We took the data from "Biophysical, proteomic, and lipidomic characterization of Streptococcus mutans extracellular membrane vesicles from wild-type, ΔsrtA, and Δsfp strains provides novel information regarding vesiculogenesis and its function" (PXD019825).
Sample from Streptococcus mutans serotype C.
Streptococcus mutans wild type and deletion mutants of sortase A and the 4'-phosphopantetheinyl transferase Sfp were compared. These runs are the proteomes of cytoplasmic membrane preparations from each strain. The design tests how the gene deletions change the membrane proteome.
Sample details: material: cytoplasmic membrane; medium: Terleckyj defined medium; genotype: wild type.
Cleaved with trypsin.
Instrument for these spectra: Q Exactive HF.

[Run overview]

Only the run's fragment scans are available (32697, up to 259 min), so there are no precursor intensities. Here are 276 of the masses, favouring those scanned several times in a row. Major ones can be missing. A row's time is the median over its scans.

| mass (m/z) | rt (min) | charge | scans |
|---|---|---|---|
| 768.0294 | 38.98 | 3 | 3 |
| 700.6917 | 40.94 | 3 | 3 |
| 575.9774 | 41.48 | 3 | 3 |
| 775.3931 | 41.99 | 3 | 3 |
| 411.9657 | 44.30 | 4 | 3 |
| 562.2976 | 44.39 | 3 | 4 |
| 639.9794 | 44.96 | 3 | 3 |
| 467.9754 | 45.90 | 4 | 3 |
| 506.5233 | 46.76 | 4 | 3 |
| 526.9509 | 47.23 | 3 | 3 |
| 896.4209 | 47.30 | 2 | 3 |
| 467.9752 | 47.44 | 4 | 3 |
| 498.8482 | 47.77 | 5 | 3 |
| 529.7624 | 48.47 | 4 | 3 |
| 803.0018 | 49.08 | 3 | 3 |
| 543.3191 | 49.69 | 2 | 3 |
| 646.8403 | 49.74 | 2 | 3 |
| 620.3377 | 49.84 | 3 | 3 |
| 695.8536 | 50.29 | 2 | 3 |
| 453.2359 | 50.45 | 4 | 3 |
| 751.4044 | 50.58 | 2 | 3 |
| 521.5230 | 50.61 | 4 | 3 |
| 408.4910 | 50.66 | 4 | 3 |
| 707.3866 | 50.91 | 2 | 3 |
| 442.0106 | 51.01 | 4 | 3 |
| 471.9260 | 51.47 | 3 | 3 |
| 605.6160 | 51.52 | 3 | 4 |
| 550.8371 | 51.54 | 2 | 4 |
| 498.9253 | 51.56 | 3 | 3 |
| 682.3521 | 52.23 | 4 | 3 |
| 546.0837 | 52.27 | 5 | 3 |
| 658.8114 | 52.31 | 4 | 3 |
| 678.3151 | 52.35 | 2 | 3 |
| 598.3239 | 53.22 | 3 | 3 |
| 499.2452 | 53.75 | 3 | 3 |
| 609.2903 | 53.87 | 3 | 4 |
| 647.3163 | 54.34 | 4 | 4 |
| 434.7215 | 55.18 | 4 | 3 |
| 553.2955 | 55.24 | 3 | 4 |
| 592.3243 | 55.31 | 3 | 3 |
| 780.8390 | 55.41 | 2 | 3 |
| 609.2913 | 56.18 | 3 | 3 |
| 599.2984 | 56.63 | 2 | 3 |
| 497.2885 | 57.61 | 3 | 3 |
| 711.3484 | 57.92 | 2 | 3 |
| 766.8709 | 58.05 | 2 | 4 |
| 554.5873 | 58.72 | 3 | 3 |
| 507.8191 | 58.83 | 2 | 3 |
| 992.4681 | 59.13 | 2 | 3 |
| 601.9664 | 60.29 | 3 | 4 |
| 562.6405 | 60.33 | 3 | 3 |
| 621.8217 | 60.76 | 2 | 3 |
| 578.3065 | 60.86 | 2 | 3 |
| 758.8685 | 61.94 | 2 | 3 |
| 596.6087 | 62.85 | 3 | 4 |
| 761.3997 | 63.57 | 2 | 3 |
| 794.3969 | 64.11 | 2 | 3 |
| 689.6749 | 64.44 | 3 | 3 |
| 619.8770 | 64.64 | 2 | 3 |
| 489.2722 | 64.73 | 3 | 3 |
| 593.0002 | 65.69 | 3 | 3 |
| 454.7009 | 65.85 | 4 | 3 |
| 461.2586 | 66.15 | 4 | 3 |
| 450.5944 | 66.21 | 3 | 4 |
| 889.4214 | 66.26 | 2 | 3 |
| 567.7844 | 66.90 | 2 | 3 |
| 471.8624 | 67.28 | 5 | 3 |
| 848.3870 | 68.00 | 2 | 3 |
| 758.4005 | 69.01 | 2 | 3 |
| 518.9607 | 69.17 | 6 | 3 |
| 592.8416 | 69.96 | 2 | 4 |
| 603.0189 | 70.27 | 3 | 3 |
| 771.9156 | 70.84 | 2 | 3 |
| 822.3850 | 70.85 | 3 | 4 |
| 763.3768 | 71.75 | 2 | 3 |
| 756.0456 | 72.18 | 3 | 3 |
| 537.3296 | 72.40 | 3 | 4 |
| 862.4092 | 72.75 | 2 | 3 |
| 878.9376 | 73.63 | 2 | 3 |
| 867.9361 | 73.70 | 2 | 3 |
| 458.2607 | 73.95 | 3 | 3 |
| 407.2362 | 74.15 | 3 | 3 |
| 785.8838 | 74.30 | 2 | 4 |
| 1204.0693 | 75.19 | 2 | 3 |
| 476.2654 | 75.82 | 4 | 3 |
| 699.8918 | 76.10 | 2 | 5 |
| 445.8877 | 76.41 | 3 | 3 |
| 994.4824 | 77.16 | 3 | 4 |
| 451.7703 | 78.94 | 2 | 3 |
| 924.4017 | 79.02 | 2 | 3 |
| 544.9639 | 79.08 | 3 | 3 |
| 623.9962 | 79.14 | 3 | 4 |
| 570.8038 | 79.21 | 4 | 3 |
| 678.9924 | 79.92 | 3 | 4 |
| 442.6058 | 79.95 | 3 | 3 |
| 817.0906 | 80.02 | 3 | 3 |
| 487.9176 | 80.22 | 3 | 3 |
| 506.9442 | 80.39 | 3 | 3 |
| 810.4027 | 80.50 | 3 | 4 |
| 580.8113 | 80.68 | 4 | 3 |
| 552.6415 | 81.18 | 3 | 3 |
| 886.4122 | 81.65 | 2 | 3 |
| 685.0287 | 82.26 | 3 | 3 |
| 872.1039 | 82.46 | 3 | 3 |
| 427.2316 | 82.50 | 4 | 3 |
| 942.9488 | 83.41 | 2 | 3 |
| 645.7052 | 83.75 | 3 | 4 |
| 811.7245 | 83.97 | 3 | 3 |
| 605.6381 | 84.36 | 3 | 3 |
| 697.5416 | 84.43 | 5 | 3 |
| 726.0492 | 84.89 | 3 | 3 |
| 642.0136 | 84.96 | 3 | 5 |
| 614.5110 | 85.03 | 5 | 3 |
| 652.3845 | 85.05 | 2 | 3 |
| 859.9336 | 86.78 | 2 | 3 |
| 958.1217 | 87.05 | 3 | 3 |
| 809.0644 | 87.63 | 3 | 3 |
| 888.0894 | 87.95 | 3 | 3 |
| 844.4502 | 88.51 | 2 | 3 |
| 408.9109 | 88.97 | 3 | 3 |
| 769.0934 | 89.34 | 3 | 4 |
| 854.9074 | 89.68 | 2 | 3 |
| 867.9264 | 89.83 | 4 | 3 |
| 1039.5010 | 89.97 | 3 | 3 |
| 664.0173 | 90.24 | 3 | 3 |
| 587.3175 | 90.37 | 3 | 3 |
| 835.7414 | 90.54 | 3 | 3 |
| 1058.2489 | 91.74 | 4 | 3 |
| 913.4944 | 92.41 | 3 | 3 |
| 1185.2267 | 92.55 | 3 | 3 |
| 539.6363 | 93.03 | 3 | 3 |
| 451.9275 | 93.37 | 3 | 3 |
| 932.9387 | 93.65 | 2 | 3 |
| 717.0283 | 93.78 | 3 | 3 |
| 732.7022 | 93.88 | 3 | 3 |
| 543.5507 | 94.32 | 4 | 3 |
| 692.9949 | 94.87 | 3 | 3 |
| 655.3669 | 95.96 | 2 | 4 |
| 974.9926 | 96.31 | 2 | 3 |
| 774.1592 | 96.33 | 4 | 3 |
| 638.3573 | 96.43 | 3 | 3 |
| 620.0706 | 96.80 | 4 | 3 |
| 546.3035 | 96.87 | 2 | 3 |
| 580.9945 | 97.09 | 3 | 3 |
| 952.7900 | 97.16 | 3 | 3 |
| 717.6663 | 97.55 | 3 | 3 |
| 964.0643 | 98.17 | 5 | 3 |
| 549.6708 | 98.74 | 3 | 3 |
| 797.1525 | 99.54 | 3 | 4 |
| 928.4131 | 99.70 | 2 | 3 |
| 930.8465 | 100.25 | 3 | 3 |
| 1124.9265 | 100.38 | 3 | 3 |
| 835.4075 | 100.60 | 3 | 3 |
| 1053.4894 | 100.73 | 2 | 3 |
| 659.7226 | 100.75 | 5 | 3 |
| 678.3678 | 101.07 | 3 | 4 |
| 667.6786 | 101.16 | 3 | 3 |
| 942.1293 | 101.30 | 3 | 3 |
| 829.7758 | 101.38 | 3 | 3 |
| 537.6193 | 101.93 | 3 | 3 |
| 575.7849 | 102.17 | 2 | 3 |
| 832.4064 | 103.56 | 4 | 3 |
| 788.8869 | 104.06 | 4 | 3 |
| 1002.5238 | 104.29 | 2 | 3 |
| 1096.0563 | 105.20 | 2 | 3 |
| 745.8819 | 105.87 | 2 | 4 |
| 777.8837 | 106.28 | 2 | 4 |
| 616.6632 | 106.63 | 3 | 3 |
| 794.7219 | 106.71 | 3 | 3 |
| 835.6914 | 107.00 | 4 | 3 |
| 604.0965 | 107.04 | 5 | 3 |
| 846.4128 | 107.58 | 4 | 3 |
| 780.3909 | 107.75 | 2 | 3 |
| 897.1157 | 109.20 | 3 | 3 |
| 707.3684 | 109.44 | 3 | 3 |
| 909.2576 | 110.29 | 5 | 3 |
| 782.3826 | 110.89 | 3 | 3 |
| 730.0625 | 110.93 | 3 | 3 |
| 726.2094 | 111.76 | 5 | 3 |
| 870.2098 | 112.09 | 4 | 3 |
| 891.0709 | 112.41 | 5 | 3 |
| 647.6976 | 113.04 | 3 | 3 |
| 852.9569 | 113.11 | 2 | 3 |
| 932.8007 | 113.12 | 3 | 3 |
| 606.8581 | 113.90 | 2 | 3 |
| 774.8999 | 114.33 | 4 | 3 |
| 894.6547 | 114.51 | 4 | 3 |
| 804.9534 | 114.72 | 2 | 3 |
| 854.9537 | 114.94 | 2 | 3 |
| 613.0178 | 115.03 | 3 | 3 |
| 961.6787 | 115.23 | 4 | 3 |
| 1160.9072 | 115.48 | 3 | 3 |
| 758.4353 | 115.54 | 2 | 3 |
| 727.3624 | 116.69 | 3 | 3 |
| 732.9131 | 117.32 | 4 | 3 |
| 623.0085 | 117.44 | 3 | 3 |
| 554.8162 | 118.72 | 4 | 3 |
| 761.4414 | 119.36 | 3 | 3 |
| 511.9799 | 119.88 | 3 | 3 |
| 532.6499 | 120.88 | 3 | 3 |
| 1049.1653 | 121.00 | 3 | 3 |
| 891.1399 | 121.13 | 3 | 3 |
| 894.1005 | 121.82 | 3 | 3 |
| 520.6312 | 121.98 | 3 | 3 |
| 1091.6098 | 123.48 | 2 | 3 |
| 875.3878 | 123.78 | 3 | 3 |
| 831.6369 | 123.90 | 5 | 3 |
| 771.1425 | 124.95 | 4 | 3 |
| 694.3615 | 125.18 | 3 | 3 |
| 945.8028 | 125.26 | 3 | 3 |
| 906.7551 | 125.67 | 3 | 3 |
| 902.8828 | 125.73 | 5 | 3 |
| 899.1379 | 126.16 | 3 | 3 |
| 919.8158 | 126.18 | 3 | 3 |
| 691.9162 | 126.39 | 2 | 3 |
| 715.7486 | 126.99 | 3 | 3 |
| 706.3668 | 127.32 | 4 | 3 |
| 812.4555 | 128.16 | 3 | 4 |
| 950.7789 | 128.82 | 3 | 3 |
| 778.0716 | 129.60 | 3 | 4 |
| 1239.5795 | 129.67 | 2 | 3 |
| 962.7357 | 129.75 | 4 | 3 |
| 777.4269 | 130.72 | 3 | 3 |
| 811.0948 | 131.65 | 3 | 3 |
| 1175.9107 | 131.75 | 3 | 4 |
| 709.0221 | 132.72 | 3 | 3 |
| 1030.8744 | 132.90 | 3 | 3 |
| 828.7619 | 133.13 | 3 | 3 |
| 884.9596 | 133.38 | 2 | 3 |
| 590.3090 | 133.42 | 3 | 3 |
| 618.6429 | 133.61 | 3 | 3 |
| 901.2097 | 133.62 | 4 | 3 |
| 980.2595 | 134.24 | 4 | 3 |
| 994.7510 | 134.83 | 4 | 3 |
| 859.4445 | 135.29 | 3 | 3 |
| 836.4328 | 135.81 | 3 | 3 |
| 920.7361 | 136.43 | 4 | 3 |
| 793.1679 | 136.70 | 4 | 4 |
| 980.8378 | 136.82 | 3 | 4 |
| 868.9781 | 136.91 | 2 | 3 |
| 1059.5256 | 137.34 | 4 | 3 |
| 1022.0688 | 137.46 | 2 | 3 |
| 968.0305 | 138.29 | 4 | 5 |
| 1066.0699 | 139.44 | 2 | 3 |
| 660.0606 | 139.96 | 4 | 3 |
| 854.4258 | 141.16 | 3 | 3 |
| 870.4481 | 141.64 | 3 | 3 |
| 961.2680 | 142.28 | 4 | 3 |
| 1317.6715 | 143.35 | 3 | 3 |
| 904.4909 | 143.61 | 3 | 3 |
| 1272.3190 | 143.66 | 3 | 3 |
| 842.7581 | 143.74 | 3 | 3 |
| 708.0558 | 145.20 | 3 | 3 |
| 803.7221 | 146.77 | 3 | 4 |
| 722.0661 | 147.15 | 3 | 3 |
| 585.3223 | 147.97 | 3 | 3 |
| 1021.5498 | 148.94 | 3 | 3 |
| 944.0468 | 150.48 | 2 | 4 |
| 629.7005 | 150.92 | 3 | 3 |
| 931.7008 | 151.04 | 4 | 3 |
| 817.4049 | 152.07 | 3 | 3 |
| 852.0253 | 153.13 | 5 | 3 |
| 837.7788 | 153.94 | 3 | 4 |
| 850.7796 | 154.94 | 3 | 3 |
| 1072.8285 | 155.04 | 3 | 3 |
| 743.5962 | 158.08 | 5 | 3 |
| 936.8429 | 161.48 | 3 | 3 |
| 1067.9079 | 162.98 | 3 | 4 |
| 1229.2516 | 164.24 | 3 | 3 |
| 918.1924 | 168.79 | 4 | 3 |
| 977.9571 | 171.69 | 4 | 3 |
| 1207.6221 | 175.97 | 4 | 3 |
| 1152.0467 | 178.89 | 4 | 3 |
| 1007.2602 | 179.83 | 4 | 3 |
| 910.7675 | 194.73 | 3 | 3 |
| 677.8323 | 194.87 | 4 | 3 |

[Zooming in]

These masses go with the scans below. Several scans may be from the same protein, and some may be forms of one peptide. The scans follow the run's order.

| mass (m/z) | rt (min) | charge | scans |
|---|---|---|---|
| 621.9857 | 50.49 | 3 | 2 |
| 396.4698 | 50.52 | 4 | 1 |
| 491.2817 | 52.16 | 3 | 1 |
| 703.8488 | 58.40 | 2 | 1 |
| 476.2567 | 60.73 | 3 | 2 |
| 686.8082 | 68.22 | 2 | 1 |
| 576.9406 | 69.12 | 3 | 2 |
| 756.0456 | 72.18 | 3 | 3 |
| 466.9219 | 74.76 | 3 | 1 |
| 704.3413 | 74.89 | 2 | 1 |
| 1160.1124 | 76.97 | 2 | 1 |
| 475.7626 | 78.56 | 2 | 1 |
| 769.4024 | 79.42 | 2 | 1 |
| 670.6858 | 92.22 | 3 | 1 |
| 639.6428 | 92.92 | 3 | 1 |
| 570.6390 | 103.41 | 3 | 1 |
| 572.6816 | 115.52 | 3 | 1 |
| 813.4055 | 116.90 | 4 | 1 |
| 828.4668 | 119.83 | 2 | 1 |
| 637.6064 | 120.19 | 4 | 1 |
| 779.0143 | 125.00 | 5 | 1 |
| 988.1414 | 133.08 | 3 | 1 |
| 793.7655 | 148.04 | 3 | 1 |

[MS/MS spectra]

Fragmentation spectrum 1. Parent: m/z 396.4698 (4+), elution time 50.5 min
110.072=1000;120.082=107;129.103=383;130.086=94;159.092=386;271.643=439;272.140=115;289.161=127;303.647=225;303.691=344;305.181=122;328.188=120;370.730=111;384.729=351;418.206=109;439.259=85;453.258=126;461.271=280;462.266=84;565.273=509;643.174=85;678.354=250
Suggested sequence: RRGGDILHLFENR
Confidence: 99%
Other contenders: none
Fragment ions:
110.072=1000 (immonium H);120.082=107 (immonium F);129.103=383 (?);130.086=94 (?);159.092=386 (?);271.643=439 (b5^2);272.140=115 (y2-NH3);289.161=127 (y2);303.647=225 (?);303.691=344 (?);305.181=122 (?);328.188=120 (b6^2);370.730=111 (?);384.729=351 (b7^2);418.206=109 (y3);439.259=85 (?);453.258=126 (b8^2);461.271=280 (?);462.266=84 (?);565.273=509 (y4);643.174=85 (?);678.354=250 (y5)

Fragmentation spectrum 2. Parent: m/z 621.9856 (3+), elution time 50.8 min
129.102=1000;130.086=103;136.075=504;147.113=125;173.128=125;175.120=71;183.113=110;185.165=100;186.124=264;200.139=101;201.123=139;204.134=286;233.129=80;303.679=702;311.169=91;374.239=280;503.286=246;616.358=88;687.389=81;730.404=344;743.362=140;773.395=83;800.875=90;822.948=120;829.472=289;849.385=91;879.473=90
Suggested sequence: VTQKN(+0.98)GNYEVNIEGLGK
Confidence: 70%
Other contenders: VTQKNGN(+0.98)YEVNIEGLGK (prob. 20%)
Fragment ions under the best match:
129.102=1000 (y1-H2O);130.086=103 (y1-NH3);136.075=504 (immonium Y);147.113=125 (y1);173.128=125 (a2);175.120=71 (?);183.113=110 (b2-H2O);185.165=100 (?);186.124=264 (y2-H2O);200.139=101 (?);201.123=139 (b2);204.134=286 (y2);233.129=80 (?);303.679=702 (?);311.169=91 (b3-H2O);374.239=280 (y4);503.286=246 (y5);616.358=88 (y6);687.389=81 (?);730.404=344 (y7);743.362=140 (b7);773.395=83 (?);800.875=90 (?);822.948=120 (?);829.472=289 (y8);849.385=91 (?);879.473=90 (?)

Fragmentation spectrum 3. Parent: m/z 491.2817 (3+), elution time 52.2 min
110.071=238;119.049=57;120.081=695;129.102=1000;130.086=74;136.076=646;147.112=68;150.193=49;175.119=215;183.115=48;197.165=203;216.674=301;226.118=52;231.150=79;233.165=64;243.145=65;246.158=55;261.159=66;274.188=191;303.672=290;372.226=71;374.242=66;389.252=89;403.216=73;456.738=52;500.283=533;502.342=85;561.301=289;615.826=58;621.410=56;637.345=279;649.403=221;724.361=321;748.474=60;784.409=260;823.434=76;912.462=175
Suggested sequence: KFLIFVYGDNKK
Confidence: 99%
Other contenders: none
Fragment ions:
110.071=238 (?);119.049=57 (?);120.081=695 (immonium F);129.102=1000 (y1-H2O);130.086=74 (y1-NH3);136.076=646 (immonium Y);147.112=68 (y1);150.193=49 (?);175.119=215 (?);183.115=48 (?);197.165=203 (?);216.674=301 (?);226.118=52 (?);231.150=79 (?);233.165=64 (?);243.145=65 (?);246.158=55 (?);261.159=66 (?);274.188=191 (?);303.672=290 (?);372.226=71 (b3-NH3);374.242=66 (internal FLI);389.252=89 (b3);403.216=73 (y7-H2O^2);456.738=52 (?);500.283=533 (?);502.342=85 (b4);561.301=289 (y5);615.826=58 (?);621.410=56 (a5);637.345=279 (?);649.403=221 (b5);724.361=321 (y6);748.474=60 (b6);784.409=260 (?);823.434=76 (y7);912.462=175 (?)

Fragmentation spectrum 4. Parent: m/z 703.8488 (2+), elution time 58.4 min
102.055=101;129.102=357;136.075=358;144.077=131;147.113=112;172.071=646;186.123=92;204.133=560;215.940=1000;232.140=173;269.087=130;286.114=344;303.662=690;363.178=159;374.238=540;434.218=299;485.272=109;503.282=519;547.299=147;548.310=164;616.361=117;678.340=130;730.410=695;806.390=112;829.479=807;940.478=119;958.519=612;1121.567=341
Suggested sequence: NGNYEVNIEGLGK
Confidence: 99%
Other contenders: none
Fragment ions:
102.055=101 (immonium E);129.102=357 (y1-H2O);136.075=358 (immonium Y);144.077=131 (a2);147.113=112 (y1);172.071=646 (b2);186.123=92 (y2-H2O);204.133=560 (y2);215.940=1000 (?);232.140=173 (?);269.087=130 (b3-NH3);286.114=344 (b3);303.662=690 (?);363.178=159 (?);374.238=540 (y4);434.218=299 (?);485.272=109 (y5-H2O);503.282=519 (y5);547.299=147 (?);548.310=164 (?);616.361=117 (y6);678.340=130 (?);730.410=695 (y7);806.390=112 (?);829.479=807 (y8);940.478=119 (?);958.519=612 (y9);1121.567=341 (?)

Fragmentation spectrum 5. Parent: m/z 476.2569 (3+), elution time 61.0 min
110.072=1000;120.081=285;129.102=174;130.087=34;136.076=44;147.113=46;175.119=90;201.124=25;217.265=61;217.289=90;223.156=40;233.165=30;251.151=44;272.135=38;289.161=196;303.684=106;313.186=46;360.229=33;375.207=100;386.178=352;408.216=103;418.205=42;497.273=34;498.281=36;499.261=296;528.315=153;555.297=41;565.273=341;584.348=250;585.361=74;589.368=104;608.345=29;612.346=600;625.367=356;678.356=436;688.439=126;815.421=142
Compared with scan 1, this peptide measures about 156.10 Da lighter. The peaks in common include scan 1's y2, y3, y4 and y5. Shifted by that mass, divided by the ion's charge: that scan's b8^2 to 375.207 (b7^2 here).
Suggested sequence: RGGDILHLFENR
Confidence: 99%
Other contenders: none
Fragment ions:
110.072=1000 (immonium H);120.081=285 (immonium F);129.102=174 (?);130.087=34 (?);136.076=44 (?);147.113=46 (?);175.119=90 (y1);201.124=25 (?);217.265=61 (?);217.289=90 (?);223.156=40 (internal LH-CO);233.165=30 (?);251.151=44 (internal LH);272.135=38 (y2-NH3);289.161=196 (y2);303.684=106 (?);313.186=46 (?);360.229=33 (?);375.207=100 (b7^2);386.178=352 (b4);408.216=103 (y6^2);418.205=42 (y3);497.273=34 (?);498.281=36 (?);499.261=296 (b5);528.315=153 (?);555.297=41 (?);565.273=341 (y4);584.348=250 (a6);585.361=74 (?);589.368=104 (?);608.345=29 (?);612.346=600 (b6);625.367=356 (?);678.356=436 (y5);688.439=126 (?);815.421=142 (y6)
Likely interfering peptide: TKVIFVIPPVNAK [z=3] - y1 147.113, y5 528.315, b5 589.368, y6 625.367, b6 688.439

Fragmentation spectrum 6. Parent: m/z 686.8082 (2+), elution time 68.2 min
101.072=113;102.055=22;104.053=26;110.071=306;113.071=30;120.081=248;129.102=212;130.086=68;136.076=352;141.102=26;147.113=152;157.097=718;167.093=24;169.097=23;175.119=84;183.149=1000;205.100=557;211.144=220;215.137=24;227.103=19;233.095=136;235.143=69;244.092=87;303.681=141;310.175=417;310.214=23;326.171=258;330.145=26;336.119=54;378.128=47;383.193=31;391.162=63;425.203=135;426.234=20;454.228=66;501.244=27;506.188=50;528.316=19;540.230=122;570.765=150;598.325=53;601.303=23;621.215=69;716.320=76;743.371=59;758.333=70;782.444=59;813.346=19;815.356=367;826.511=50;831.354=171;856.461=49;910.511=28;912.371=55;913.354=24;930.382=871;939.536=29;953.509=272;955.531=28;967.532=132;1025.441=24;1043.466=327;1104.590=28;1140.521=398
Suggested sequence: TMPIDGAFDDYK
Confidence: 99%
Other contenders: none
Fragment ions:
101.072=113 (?);102.055=22 (?);104.053=26 (immonium M);110.071=306 (?);113.071=30 (?);120.081=248 (immonium F);129.102=212 (y1-H2O);130.086=68 (y1-NH3);136.076=352 (immonium Y);141.102=26 (?);147.113=152 (y1);157.097=718 (?);167.093=24 (?);169.097=23 (?);175.119=84 (?);183.149=1000 (internal PI-CO);205.100=557 (a2);211.144=220 (internal PI);215.137=24 (?);227.103=19 (?);233.095=136 (b2);235.143=69 (?);244.092=87 (internal DGA);303.681=141 (?);310.175=417 (y2);310.214=23 (?);326.171=258 (internal PID);330.145=26 (b3);336.119=54 (?);378.128=47 (internal FDD);383.193=31 (internal PIDG);391.162=63 (internal DGAF);425.203=135 (y3);426.234=20 (?);454.228=66 (internal PIDGA);501.244=27 (?);506.188=50 (?);528.316=19 (?);540.230=122 (y4);570.765=150 (y10^2);598.325=53 (?);601.303=23 (?);621.215=69 (?);716.320=76 (?);743.371=59 (?);758.333=70 (y6);782.444=59 (?);813.346=19 (?);815.356=367 (y7);826.511=50 (?);831.354=171 (?);856.461=49 (?);910.511=28 (?);912.371=55 (y8-H2O);913.354=24 (y8-NH3);930.382=871 (y8);939.536=29 (?);953.509=272 (?);955.531=28 (?);967.532=132 (?);1025.441=24 (?);1043.466=327 (y9);1104.590=28 (?);1140.521=398 (y10)
Likely interfering peptide: RLDVNIAQGHPIIEYYR [z=3] - y1 175.119, y3 501.244, y5 743.371, y6 856.461, b8 910.511, y7 953.509, b9 967.532, b10 1104.590

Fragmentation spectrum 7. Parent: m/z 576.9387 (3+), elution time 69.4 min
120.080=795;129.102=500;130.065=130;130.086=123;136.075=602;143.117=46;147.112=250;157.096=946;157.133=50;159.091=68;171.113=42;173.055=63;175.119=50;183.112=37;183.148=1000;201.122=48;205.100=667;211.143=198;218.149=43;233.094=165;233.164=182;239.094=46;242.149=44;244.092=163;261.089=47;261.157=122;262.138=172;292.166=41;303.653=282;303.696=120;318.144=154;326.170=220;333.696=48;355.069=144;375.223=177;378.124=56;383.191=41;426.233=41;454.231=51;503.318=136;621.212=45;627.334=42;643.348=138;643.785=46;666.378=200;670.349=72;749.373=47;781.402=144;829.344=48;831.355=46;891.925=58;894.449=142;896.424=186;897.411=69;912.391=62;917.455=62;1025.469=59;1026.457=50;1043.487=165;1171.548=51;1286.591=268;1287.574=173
Against scan 6, the neutral mass is about 356.19 Da heavier. Shared peaks include that scan's b2 and y1. Shifted by that mass: that scan's y2 to 666.378 (y5 here), y3 to 781.402 (y6 here), y4 to 896.424 (y7 here), y7 to 1171.548 (y10 here), y8 to 1286.591 (y11 here).
Suggested sequence: TMPIDGAFDDYKIDK
Confidence: 90%
Other contenders: none
Fragment ions:
120.080=795 (immonium F);129.102=500 (y1-H2O);130.065=130 (?);130.086=123 (y1-NH3);136.075=602 (immonium Y);143.117=46 (?);147.112=250 (y1);157.096=946 (?);157.133=50 (?);159.091=68 (?);171.113=42 (?);173.055=63 (internal DG);175.119=50 (?);183.112=37 (?);183.148=1000 (internal PI-CO);201.122=48 (?);205.100=667 (a2);211.143=198 (internal PI);218.149=43 (?);233.094=165 (b2);233.164=182 (?);239.094=46 (?);242.149=44 (?);244.092=163 (internal DGA);261.089=47 (?);261.157=122 (?);262.138=172 (y2);292.166=41 (internal YK);303.653=282 (?);303.696=120 (?);318.144=154 (?);326.170=220 (internal PID);333.696=48 (y5^2);355.069=144 (?);375.223=177 (y3);378.124=56 (internal FDD);383.191=41 (internal PIDG);426.233=41 (?);454.231=51 (?);503.318=136 (y4);621.212=45 (?);627.334=42 (?);643.348=138 (?);643.785=46 (y11^2);666.378=200 (y5);670.349=72 (?);749.373=47 (?);781.402=144 (y6);829.344=48 (?);831.355=46 (?);891.925=58 (?);894.449=142 (?);896.424=186 (y7);897.411=69 (?);912.391=62 (?);917.455=62 (?);1025.469=59 (y8-H2O);1026.457=50 (y8-NH3);1043.487=165 (y8);1171.548=51 (y10);1286.591=268 (y11);1287.574=173 (?)

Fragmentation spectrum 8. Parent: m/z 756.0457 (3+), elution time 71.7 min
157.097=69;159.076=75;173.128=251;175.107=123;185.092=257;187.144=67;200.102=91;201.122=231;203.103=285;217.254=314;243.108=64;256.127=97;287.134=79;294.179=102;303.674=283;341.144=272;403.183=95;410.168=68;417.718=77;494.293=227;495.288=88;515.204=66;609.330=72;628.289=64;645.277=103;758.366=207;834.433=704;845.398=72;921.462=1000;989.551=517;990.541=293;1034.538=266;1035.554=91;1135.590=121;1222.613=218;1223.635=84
Suggested sequence: unassigned

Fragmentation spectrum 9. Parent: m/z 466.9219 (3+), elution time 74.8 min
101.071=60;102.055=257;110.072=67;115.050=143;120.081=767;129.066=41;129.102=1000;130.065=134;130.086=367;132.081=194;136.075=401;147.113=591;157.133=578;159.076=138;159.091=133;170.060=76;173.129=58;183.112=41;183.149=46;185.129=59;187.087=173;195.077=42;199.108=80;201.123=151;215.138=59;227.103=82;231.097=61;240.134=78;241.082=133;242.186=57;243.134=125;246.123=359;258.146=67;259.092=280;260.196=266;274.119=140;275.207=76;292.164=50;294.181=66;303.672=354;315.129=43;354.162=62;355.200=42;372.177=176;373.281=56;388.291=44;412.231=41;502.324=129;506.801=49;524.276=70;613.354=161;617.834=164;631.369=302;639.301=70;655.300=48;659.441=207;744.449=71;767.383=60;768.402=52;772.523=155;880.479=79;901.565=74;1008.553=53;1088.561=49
Suggested sequence: YKEFSLEEIIK
Confidence: 99%
Other contenders: none
Fragment ions:
101.071=60 (?);102.055=257 (immonium E);110.072=67 (?);115.050=143 (?);120.081=767 (immonium F);129.066=41 (?);129.102=1000 (y1-H2O);130.065=134 (?);130.086=367 (y1-NH3);132.081=194 (?);136.075=401 (immonium Y);147.113=591 (y1);157.133=578 (?);159.076=138 (?);159.091=133 (?);170.060=76 (?);173.129=58 (?);183.112=41 (?);183.149=46 (?);185.129=59 (?);187.087=173 (?);195.077=42 (?);199.108=80 (?);201.123=151 (?);215.138=59 (?);227.103=82 (?);231.097=61 (?);240.134=78 (?);241.082=133 (?);242.186=57 (y2-H2O);243.134=125 (?);246.123=359 (?);258.146=67 (?);259.092=280 (?);260.196=266 (y2);274.119=140 (?);275.207=76 (?);292.164=50 (b2);294.181=66 (?);303.672=354 (?);315.129=43 (?);354.162=62 (?);355.200=42 (?);372.177=176 (internal LEE);373.281=56 (y3);388.291=44 (?);412.231=41 (?);502.324=129 (y4);506.801=49 (?);524.276=70 (?);613.354=161 (y5-H2O);617.834=164 (?);631.369=302 (y5);639.301=70 (?);655.300=48 (b5);659.441=207 (?);744.449=71 (y6);767.383=60 (?);768.402=52 (b6);772.523=155 (?);880.479=79 (?);901.565=74 (?);1008.553=53 (?);1088.561=49 (?)

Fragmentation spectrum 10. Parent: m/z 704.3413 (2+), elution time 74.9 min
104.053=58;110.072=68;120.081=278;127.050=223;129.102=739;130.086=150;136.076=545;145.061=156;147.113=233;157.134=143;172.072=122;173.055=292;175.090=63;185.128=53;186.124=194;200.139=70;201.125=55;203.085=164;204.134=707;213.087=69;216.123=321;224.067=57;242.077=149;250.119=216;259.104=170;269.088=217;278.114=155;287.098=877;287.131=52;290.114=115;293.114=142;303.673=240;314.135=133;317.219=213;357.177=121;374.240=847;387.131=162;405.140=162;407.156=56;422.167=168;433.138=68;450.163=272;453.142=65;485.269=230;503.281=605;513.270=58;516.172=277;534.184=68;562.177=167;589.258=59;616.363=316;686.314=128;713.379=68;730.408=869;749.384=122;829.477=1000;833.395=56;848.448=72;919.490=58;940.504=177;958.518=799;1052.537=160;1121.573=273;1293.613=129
Compared with scan 4, the neutral mass is about 0.99 Da heavier. Recurring here: that scan's y1, y2, y4, y5, y6, y7, y8 and y9. Moved by the same mass: that scan's b2 to 173.055, b3 to 287.098.
Suggested sequence: N(+0.98)GNYEVNIEGLGK
Confidence: 80%
Other contenders: NGN(+0.98)YEVNIEGLGK (prob. 20%)
Fragment ions under the best match:
104.053=58 (?);110.072=68 (?);120.081=278 (?);127.050=223 (?);129.102=739 (y1-H2O);130.086=150 (y1-NH3);136.076=545 (immonium Y);145.061=156 (a2);147.113=233 (y1);157.134=143 (?);172.072=122 (internal GN);173.055=292 (b2);175.090=63 (?);185.128=53 (?);186.124=194 (y2-H2O);200.139=70 (?);201.125=55 (?);203.085=164 (?);204.134=707 (y2);213.087=69 (?);216.123=321 (?);224.067=57 (?);242.077=149 (?);250.119=216 (internal NY-CO);259.104=170 (a3);269.088=217 (b3-H2O);278.114=155 (internal NY);287.098=877 (b3);287.131=52 (?);290.114=115 (?);293.114=142 (internal YE);303.673=240 (?);314.135=133 (?);317.219=213 (y3);357.177=121 (internal NIE);374.240=847 (y4);387.131=162 (?);405.140=162 (?);407.156=56 (internal NYE);422.167=168 (a4);433.138=68 (b4-NH3);450.163=272 (b4);453.142=65 (?);485.269=230 (y5-H2O);503.281=605 (y5);513.270=58 (?);516.172=277 (?);534.184=68 (?);562.177=167 (b5-NH3);589.258=59 (?);616.363=316 (y6);686.314=128 (?);713.379=68 (y7-NH3);730.408=869 (y7);749.384=122 (?);829.477=1000 (y8);833.395=56 (?);848.448=72 (?);919.490=58 (?);940.504=177 (y9-H2O);958.518=799 (y9);1052.537=160 (?);1121.573=273 (y10);1293.613=129 (?)

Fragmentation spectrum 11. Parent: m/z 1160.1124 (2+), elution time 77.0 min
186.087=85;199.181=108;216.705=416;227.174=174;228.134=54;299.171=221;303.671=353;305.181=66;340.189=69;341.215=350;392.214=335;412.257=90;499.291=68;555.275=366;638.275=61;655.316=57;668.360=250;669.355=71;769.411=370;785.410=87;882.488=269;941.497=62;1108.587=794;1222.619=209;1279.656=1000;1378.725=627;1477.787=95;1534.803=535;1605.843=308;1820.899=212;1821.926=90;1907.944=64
Suggested sequence: IINASSQAGVVGNPELTLYSGTK
Confidence: 99%
Other contenders: none
Fragment ions:
186.087=85 (internal NA);199.181=108 (a2);216.705=416 (?);227.174=174 (b2);228.134=54 (internal IN);299.171=221 (internal INA);303.671=353 (?);305.181=66 (y3);340.189=69 (?);341.215=350 (b3);392.214=335 (y4);412.257=90 (b4);499.291=68 (b5);555.275=366 (y5);638.275=61 (?);655.316=57 (?);668.360=250 (y6);669.355=71 (?);769.411=370 (y7);785.410=87 (b8);882.488=269 (y8);941.497=62 (b10);1108.587=794 (y10);1222.619=209 (y11);1279.656=1000 (y12);1378.725=627 (y13);1477.787=95 (y14);1534.803=535 (y15);1605.843=308 (y16);1820.899=212 (?);1821.926=90 (?);1907.944=64 (y19)

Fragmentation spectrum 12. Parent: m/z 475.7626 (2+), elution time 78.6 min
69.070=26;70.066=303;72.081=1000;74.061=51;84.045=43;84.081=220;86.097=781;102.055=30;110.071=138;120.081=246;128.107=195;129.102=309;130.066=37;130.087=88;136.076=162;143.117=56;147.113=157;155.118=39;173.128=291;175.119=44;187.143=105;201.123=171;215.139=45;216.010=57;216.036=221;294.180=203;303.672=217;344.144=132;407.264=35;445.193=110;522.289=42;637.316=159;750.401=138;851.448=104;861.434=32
Suggested sequence: VTIDDIFK
Confidence: 99%
Other contenders: none
Fragment ions:
69.070=26 (?);70.066=303 (?);72.081=1000 (immonium V);74.061=51 (immonium T);84.045=43 (?);84.081=220 (immonium K-NH3);86.097=781 (immonium L/I);102.055=30 (?);110.071=138 (?);120.081=246 (immonium F);128.107=195 (?);129.102=309 (y1-H2O);130.066=37 (?);130.087=88 (y1-NH3);136.076=162 (?);143.117=56 (?);147.113=157 (y1);155.118=39 (?);173.128=291 (a2);175.119=44 (?);187.143=105 (internal TI-CO);201.123=171 (b2);215.139=45 (internal TI);216.010=57 (?);216.036=221 (?);294.180=203 (y2);303.672=217 (?);344.144=132 (internal IDD);407.264=35 (y3);445.193=110 (internal TIDD);522.289=42 (y4);637.316=159 (y5);750.401=138 (y6);851.448=104 (y7);861.434=32 (?)

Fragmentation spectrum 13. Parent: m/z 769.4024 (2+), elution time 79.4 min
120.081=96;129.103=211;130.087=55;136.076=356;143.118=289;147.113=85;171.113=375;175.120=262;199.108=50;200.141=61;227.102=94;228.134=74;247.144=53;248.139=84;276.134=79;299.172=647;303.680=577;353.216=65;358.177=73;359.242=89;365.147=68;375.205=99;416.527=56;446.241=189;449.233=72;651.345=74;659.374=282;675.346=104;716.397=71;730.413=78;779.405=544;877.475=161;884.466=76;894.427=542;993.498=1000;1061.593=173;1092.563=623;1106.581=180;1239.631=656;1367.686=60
Suggested sequence: AVQFVVDQYEALR
Confidence: 99%
Other contenders: none
Fragment ions:
120.081=96 (immonium F);129.103=211 (?);130.087=55 (?);136.076=356 (immonium Y);143.118=289 (a2);147.113=85 (?);171.113=375 (b2);175.120=262 (y1);199.108=50 (?);200.141=61 (internal VQ-CO);227.102=94 (?);228.134=74 (internal VQ);247.144=53 (internal FV);248.139=84 (internal QF-CO);276.134=79 (internal QF);299.172=647 (b3);303.680=577 (?);353.216=65 (?);358.177=73 (?);359.242=89 (y3);365.147=68 (?);375.205=99 (internal VQF);416.527=56 (?);446.241=189 (b4);449.233=72 (?);651.345=74 (y5);659.374=282 (?);675.346=104 (y11-H2O^2);716.397=71 (?);730.413=78 (?);779.405=544 (y6);877.475=161 (?);884.466=76 (?);894.427=542 (y7);993.498=1000 (y8);1061.593=173 (?);1092.563=623 (y9);1106.581=180 (?);1239.631=656 (y10);1367.686=60 (y11)
Likely interfering peptide: YSNIAIFAPISNTK [z=2] - y1 147.113, b3 365.147, y4 449.233, y6 659.374, y7 730.413, y8 877.475, y10 1061.593

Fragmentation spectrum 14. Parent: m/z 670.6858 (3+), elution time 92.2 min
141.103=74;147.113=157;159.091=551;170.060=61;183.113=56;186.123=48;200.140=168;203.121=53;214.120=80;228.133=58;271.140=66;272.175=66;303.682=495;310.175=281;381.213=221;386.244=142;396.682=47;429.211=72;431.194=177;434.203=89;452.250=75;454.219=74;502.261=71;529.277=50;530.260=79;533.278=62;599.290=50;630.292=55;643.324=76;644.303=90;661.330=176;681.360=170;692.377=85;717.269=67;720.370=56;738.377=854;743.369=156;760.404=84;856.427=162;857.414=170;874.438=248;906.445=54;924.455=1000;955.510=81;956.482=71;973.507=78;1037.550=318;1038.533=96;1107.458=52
Suggested sequence: QVYGVNVGGVIWGTQAAYK
Confidence: 99%
Other contenders: none
Fragment ions:
141.103=74 (?);147.113=157 (y1);159.091=551 (immonium W);170.060=61 (?);183.113=56 (?);186.123=48 (internal VN-CO);200.140=168 (a2);203.121=53 (?);214.120=80 (internal VN);228.133=58 (b2);271.140=66 (internal GVN);272.175=66 (?);303.682=495 (?);310.175=281 (y2);381.213=221 (y3);386.244=142 (?);396.682=47 (?);429.211=72 (?);431.194=177 (b4-NH3);434.203=89 (internal YGVN);452.250=75 (y4);454.219=74 (y8-NH3^2);502.261=71 (?);529.277=50 (b5-H2O);530.260=79 (b5-NH3);533.278=62 (?);599.290=50 (?);630.292=55 (?);643.324=76 (b6-H2O);644.303=90 (b6-NH3);661.330=176 (b6);681.360=170 (y6);692.377=85 (?);717.269=67 (?);720.370=56 (y7-H2O);738.377=854 (y7);743.369=156 (b7-NH3);760.404=84 (b7);856.427=162 (b9-H2O);857.414=170 (b9-NH3);874.438=248 (b9);906.445=54 (y8-H2O);924.455=1000 (y8);955.510=81 (b10-H2O);956.482=71 (b10-NH3);973.507=78 (b10);1037.550=318 (y9);1038.533=96 (?);1107.458=52 (?)

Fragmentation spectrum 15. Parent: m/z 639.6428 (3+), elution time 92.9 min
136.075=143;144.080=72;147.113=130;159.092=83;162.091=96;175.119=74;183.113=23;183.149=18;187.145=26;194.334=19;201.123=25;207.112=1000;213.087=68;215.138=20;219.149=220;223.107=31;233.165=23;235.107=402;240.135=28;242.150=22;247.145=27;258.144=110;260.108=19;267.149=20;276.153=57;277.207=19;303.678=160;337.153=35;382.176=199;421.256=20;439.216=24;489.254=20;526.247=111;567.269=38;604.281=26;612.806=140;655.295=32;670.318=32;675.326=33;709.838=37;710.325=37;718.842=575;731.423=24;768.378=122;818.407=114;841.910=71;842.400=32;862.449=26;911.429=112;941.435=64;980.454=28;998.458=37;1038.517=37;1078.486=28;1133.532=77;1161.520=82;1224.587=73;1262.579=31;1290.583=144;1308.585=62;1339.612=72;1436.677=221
Suggested sequence: SFFVPDWNRLESYEK
Confidence: 99%
Other contenders: none
Fragment ions:
136.075=143 (immonium Y);144.080=72 (?);147.113=130 (y1);159.092=83 (immonium W);162.091=96 (?);175.119=74 (?);183.113=23 (?);183.149=18 (?);187.145=26 (?);194.334=19 (?);201.123=25 (?);207.112=1000 (a2);213.087=68 (internal PD);215.138=20 (?);219.149=220 (internal FV-CO);223.107=31 (?);233.165=23 (?);235.107=402 (b2);240.135=28 (?);242.150=22 (?);247.145=27 (internal FV);258.144=110 (y2-H2O);260.108=19 (?);267.149=20 (?);276.153=57 (y2);277.207=19 (?);303.678=160 (?);337.153=35 (?);382.176=199 (b3);421.256=20 (?);439.216=24 (y3);489.254=20 (?);526.247=111 (y4);567.269=38 (?);604.281=26 (y9-NH3^2);612.806=140 (y9^2);655.295=32 (y5);670.318=32 (y10^2);675.326=33 (b6-H2O);709.838=37 (y11-H2O^2);710.325=37 (y11-NH3^2);718.842=575 (y11^2);731.423=24 (?);768.378=122 (y6);818.407=114 (?);841.910=71 (y13^2);842.400=32 (?);862.449=26 (?);911.429=112 (?);941.435=64 (?);980.454=28 (?);998.458=37 (?);1038.517=37 (y8);1078.486=28 (?);1133.532=77 (?);1161.520=82 (?);1224.587=73 (y9);1262.579=31 (?);1290.583=144 (?);1308.585=62 (?);1339.612=72 (y10);1436.677=221 (y11)

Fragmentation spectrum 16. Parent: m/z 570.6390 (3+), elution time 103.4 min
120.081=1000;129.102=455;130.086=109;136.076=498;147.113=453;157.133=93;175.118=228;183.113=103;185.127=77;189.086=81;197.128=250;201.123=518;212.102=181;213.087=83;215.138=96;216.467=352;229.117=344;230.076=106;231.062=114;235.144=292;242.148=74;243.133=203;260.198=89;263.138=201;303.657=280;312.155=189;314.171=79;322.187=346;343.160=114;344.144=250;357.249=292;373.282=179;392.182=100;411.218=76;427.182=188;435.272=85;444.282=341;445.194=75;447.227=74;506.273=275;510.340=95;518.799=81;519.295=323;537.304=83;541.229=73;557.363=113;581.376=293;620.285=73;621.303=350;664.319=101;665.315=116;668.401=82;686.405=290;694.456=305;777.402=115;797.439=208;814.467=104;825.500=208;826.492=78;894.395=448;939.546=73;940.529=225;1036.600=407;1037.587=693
Suggested sequence: YVYDLEIQELSPLK
Confidence: 99%
Other contenders: none
Fragment ions:
120.081=1000 (?);129.102=455 (y1-H2O);130.086=109 (y1-NH3);136.076=498 (immonium Y);147.113=453 (y1);157.133=93 (?);175.118=228 (?);183.113=103 (?);185.127=77 (?);189.086=81 (?);197.128=250 (?);201.123=518 (?);212.102=181 (?);213.087=83 (?);215.138=96 (?);216.467=352 (?);229.117=344 (?);230.076=106 (?);231.062=114 (?);235.144=292 (a2);242.148=74 (?);243.133=203 (?);260.198=89 (y2);263.138=201 (b2);303.657=280 (?);312.155=189 (?);314.171=79 (?);322.187=346 (?);343.160=114 (?);344.144=250 (?);357.249=292 (y3);373.282=179 (?);392.182=100 (internal YDL);411.218=76 (?);427.182=188 (?);435.272=85 (?);444.282=341 (y4);445.194=75 (?);447.227=74 (?);506.273=275 (?);510.340=95 (?);518.799=81 (?);519.295=323 (?);537.304=83 (?);541.229=73 (b4);557.363=113 (y5);581.376=293 (?);620.285=73 (?);621.303=350 (?);664.319=101 (?);665.315=116 (?);668.401=82 (y6-H2O);686.405=290 (y6);694.456=305 (?);777.402=115 (?);797.439=208 (y7-NH3);814.467=104 (y7);825.500=208 (?);826.492=78 (?);894.395=448 (?);939.546=73 (?);940.529=225 (?);1036.600=407 (?);1037.587=693 (?)
Likely interfering peptide: INDLTDPNMLAHLLK [z=3] - b3 343.160, y3 373.282, y4 510.340, y5 581.376, y6 694.456, y7 825.500, y8 939.546, y9 1036.600

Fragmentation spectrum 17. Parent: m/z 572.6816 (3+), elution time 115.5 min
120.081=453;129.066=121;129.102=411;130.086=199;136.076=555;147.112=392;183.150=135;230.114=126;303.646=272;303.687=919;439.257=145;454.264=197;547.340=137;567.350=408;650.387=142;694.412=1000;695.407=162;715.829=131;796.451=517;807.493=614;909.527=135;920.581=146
Suggested sequence: KDPLLTQILFSSLIK
Confidence: 99%
Other contenders: none
Fragment ions:
120.081=453 (immonium F);129.066=121 (?);129.102=411 (y1-H2O);130.086=199 (y1-NH3);136.076=555 (?);147.112=392 (y1);183.150=135 (?);230.114=126 (internal TQ);303.646=272 (?);303.687=919 (?);439.257=145 (?);454.264=197 (b4);547.340=137 (y5);567.350=408 (b5);650.387=142 (b6-H2O);694.412=1000 (y6);695.407=162 (?);715.829=131 (?);796.451=517 (b7);807.493=614 (y7);909.527=135 (b8);920.581=146 (y8)

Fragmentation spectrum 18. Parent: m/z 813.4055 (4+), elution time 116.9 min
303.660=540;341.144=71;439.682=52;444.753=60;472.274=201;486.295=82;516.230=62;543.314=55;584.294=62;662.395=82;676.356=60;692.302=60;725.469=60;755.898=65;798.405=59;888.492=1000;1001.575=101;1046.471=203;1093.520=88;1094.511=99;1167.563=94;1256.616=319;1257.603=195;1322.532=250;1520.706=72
Suggested sequence: LHHVTTIYSDIAELNWTPISDWDAPLDK
Confidence: 60%
Other contenders: none
Fragment ions:
303.660=540 (?);341.144=71 (?);439.682=52 (?);444.753=60 (?);472.274=201 (y4);486.295=82 (?);516.230=62 (?);543.314=55 (y5);584.294=62 (b10^2);662.395=82 (?);676.356=60 (b12^2);692.302=60 (?);725.469=60 (?);755.898=65 (?);798.405=59 (?);888.492=1000 (?);1001.575=101 (?);1046.471=203 (y9);1093.520=88 (?);1094.511=99 (?);1167.563=94 (b10);1256.616=319 (y11);1257.603=195 (?);1322.532=250 (?);1520.706=72 (?)

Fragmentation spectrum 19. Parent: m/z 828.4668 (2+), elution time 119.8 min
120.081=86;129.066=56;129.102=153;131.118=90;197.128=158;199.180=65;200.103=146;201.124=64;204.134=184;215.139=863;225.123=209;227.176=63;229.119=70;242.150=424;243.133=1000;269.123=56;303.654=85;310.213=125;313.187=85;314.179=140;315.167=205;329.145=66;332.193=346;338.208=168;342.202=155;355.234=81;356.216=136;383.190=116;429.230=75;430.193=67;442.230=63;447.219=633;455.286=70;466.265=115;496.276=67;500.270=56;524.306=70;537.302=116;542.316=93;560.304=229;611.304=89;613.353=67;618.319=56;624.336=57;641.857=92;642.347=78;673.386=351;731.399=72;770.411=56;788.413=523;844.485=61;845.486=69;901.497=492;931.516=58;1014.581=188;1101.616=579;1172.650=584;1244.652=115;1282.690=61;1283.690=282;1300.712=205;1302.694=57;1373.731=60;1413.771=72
Suggested sequence: ELIQASLLDLIDQGK
Confidence: 99%
Other contenders: none
Fragment ions:
120.081=86 (?);129.066=56 (?);129.102=153 (y1-H2O);131.118=90 (?);197.128=158 (?);199.180=65 (internal LI-CO);200.103=146 (internal QA);201.124=64 (internal SL);204.134=184 (y2);215.139=863 (a2);225.123=209 (b2-H2O);227.176=63 (internal LI);229.119=70 (internal LD);242.150=424 (internal IQ);243.133=1000 (b2);269.123=56 (?);303.654=85 (?);310.213=125 (?);313.187=85 (internal IQA);314.179=140 (y3-H2O);315.167=205 (y3-NH3);329.145=66 (?);332.193=346 (y3);338.208=168 (b3-H2O);342.202=155 (internal LLD);355.234=81 (internal LIQ);356.216=136 (b3);383.190=116 (?);429.230=75 (?);430.193=67 (y4-NH3);442.230=63 (?);447.219=633 (y4);455.286=70 (internal LLDL);466.265=115 (b4-H2O);496.276=67 (?);500.270=56 (?);524.306=70 (?);537.302=116 (b5-H2O);542.316=93 (?);560.304=229 (y5);611.304=89 (?);613.353=67 (?);618.319=56 (?);624.336=57 (b6-H2O);641.857=92 (y12-H2O^2);642.347=78 (b6);673.386=351 (y6);731.399=72 (?);770.411=56 (?);788.413=523 (y7);844.485=61 (?);845.486=69 (?);901.497=492 (y8);931.516=58 (?);1014.581=188 (y9);1101.616=579 (y10);1172.650=584 (y11);1244.652=115 (?);1282.690=61 (y12-H2O);1283.690=282 (y12-NH3);1300.712=205 (y12);1302.694=57 (?);1373.731=60 (?);1413.771=72 (?)

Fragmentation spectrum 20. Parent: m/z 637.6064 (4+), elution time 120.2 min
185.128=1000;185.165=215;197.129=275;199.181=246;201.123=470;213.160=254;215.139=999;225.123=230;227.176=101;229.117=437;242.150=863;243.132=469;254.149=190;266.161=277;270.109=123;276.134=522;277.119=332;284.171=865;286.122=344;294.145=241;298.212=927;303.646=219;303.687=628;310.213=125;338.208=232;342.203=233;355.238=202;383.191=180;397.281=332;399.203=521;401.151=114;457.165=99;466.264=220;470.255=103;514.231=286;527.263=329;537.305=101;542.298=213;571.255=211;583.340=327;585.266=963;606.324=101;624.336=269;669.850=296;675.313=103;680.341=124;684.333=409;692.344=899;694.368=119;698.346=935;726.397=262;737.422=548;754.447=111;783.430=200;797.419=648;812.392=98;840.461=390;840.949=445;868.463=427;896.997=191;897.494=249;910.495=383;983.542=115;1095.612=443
Suggested sequence: ELIQASLLDLIDQGKLVIADDHK
Confidence: 99%
Other contenders: none
Fragment ions:
185.128=1000 (internal IA);185.165=215 (internal LV-CO);197.129=275 (?);199.181=246 (internal LI-CO);201.123=470 (internal SL);213.160=254 (internal LV);215.139=999 (a2);225.123=230 (b2-H2O);227.176=101 (internal LI);229.117=437 (internal LD);242.150=863 (internal IQ);243.132=469 (b2);254.149=190 (?);266.161=277 (y2-H2O);270.109=123 (?);276.134=522 (?);277.119=332 (?);284.171=865 (y2);286.122=344 (?);294.145=241 (?);298.212=927 (?);303.646=219 (?);303.687=628 (?);310.213=125 (?);338.208=232 (b3-H2O);342.203=233 (internal LLD);355.238=202 (?);383.191=180 (?);397.281=332 (internal LVIA);399.203=521 (y3);401.151=114 (?);457.165=99 (?);466.264=220 (b4-H2O);470.255=103 (?);514.231=286 (y4);527.263=329 (?);537.305=101 (b5-H2O);542.298=213 (?);571.255=211 (?);583.340=327 (?);585.266=963 (y5);606.324=101 (?);624.336=269 (b6-H2O);669.850=296 (y12^2);675.313=103 (?);680.341=124 (y6-H2O);684.333=409 (?);692.344=899 (?);694.368=119 (?);698.346=935 (y6);726.397=262 (y13^2);737.422=548 (b7-H2O);754.447=111 (?);783.430=200 (?);797.419=648 (y7);812.392=98 (?);840.461=390 (y15^2);840.949=445 (?);868.463=427 (?);896.997=191 (y16^2);897.494=249 (y16^2 isotope);910.495=383 (y8);983.542=115 (b9);1095.612=443 (y10)

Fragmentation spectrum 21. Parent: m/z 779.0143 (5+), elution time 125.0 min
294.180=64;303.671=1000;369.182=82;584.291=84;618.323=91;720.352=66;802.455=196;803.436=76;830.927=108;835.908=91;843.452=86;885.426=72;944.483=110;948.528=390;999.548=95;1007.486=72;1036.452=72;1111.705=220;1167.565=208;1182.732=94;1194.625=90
Suggested sequence: LHHVTTIYSDIAELNWTPISDWDAPLDKVVLTVK selected as M+1
Confidence: 55%
Other contenders: none
Fragment ions:
294.180=64 (?);303.671=1000 (?);369.182=82 (?);584.291=84 (b10^2);618.323=91 (?);720.352=66 (?);802.455=196 (b7);803.436=76 (?);830.927=108 (?);835.908=91 (?);843.452=86 (y15^2);885.426=72 (?);944.483=110 (?);948.528=390 (y17^2);999.548=95 (?);1007.486=72 (?);1036.452=72 (?);1111.705=220 (y10);1167.565=208 (b10);1182.732=94 (y11);1194.625=90 (?)

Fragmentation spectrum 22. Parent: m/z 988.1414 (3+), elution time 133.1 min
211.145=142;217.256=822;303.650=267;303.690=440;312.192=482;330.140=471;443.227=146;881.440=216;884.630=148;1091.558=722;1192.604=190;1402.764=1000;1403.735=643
Suggested sequence: SNQIEEDSELDNSVPLTPISQWFWK
Confidence: 90%
Other contenders: none
Fragment ions:
211.145=142 (internal PL);217.256=822 (?);303.650=267 (?);303.690=440 (?);312.192=482 (internal PLT);330.140=471 (b3);443.227=146 (b4);881.440=216 (y6);884.630=148 (?);1091.558=722 (y8);1192.604=190 (y9);1402.764=1000 (y11);1403.735=643 (?)

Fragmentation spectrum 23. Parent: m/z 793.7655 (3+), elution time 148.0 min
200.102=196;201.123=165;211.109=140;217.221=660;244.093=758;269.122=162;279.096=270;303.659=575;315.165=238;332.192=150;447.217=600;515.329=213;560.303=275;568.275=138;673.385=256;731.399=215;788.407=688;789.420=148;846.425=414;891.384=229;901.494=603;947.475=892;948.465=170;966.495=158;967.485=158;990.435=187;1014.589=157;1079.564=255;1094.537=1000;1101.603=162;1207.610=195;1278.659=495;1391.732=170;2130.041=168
Compared with scan 19, the neutral mass is about 723.36 Da heavier. The peaks in common include scan 19's y3, y4, y5, y6, y7, y8, y9 and y10. Shifted by that mass: that scan's b2 to 966.495 (b8 here), b3 to 1079.564 (b9 here).
Suggested sequence: YDLGFKELIQASLLDLIDQGK
Confidence: 99%
Other contenders: none
Fragment ions:
200.102=196 (internal QA);201.123=165 (internal SL);211.109=140 (?);217.221=660 (?);244.093=758 (?);269.122=162 (?);279.096=270 (b2);303.659=575 (?);315.165=238 (y3-NH3);332.192=150 (y3);447.217=600 (y4);515.329=213 (?);560.303=275 (y5);568.275=138 (?);673.385=256 (y6);731.399=215 (b13-NH3^2);788.407=688 (y7);789.420=148 (?);846.425=414 (?);891.384=229 (?);901.494=603 (y8);947.475=892 (?);948.465=170 (b8-H2O);966.495=158 (b8);967.485=158 (?);990.435=187 (?);1014.589=157 (y9);1079.564=255 (b9);1094.537=1000 (?);1101.603=162 (y10);1207.610=195 (?);1278.659=495 (b11);1391.732=170 (?);2130.041=168 (?)
Likely interfering peptide: DQVEGAQYVIALFTDTDLVQR [z=3] - b2 244.093, y4 515.329, y7 846.425, b8 891.384, y8 947.475, y9 1094.537

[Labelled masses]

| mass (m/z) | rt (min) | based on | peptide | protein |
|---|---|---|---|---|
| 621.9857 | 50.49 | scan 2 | VTQKN(+0.98)GNYEVNIEGLGK (uncertain) | DUF2207 domain-containing protein (A0AAX1K1E8) |
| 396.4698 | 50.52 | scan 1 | RRGGDILHLFENR | DUF2207 domain-containing protein (A0AAX1K1E8) |
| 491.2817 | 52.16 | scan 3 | KFLIFVYGDNKK | DUF2207 domain-containing protein (A0AAX1K1E8) |
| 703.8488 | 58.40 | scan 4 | NGNYEVNIEGLGK | DUF2207 domain-containing protein (A0AAX1K1E8) |
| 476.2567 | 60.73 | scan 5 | RGGDILHLFENR | DUF2207 domain-containing protein (A0AAX1K1E8) |
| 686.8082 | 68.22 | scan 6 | TMPIDGAFDDYK | DUF2207 domain-containing protein (A0AAX1K1E8) |
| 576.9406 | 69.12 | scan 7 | TMPIDGAFDDYKIDK | DUF2207 domain-containing protein (A0AAX1K1E8) |
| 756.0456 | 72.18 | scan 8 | no label | - |
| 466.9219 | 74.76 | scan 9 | YKEFSLEEIIK | bacA1 |
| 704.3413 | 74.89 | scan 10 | N(+0.98)GNYEVNIEGLGK (site uncertain) | DUF2207 domain-containing protein (A0AAX1K1E8) |
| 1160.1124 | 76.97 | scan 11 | IINASSQAGVVGNPELTLYSGTK | diacetyl reductase [(S)-acetoin forming] (A0AAX1K4C2) |
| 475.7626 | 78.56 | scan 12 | VTIDDIFK | bacA1 |
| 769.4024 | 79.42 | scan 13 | AVQFVVDQYEALR | bacA1 |
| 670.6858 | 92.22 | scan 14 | QVYGVNVGGVIWGTQAAYK | diacetyl reductase [(S)-acetoin forming] (A0AAX1K4C2) |
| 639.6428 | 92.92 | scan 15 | SFFVPDWNRLESYEK | DUF2207 domain-containing protein (A0AAX1K1E8) |
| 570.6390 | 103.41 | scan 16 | YVYDLEIQELSPLK | DUF2207 domain-containing protein (A0AAX1K1E8) |
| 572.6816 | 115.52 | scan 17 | KDPLLTQILFSSLIK | bacA1 |
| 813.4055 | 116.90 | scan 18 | LHHVTTIYSDIAELNWTPISDWDAPLDK (uncertain) | DUF2207 domain-containing protein (A0AAX1K1E8), if the peptide is right |
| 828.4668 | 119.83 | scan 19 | ELIQASLLDLIDQGK | DUF2207 domain-containing protein (A0AAX1K1E8) |
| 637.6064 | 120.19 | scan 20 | ELIQASLLDLIDQGKLVIADDHK | DUF2207 domain-containing protein (A0AAX1K1E8) |
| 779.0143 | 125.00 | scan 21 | LHHVTTIYSDIAELNWTPISDWDAPLDKVVLTVK selected as M+1 (uncertain) | DUF2207 domain-containing protein (A0AAX1K1E8), if the peptide is right |
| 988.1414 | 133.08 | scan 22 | SNQIEEDSELDNSVPLTPISQWFWK | bacA1 |
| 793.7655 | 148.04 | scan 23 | YDLGFKELIQASLLDLIDQGK | DUF2207 domain-containing protein (A0AAX1K1E8) |

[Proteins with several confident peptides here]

- Scans 1, 2, 3, 4, 5, 6, 7, 10, 15, 16, 19, 20 and 23: 12 peptides of DUF2207 domain-containing protein (IGS65_006605, A0AAX1K1E8). These scans cover residues 189-205, 304-317, 323-393 and 406-418 of its 633 residues. Scans 18 and 21 may belong here too.
- Scans 9, 12, 13, 17 and 22: 5 peptides of Bacitracin synthetase 1 BacA (bacA1, Q8DTJ5). These scans cover residues 19-33, 746-753, 1086-1096, 1806-1830 and 2314-2326 of its 2724 residues.
- Scans 11 and 14: 2 peptides of diacetyl reductase [(S)-acetoin forming] (IGS65_001740, A0AAX1K4C2). These scans cover residues 103-121 and 132-154 of its 254 residues.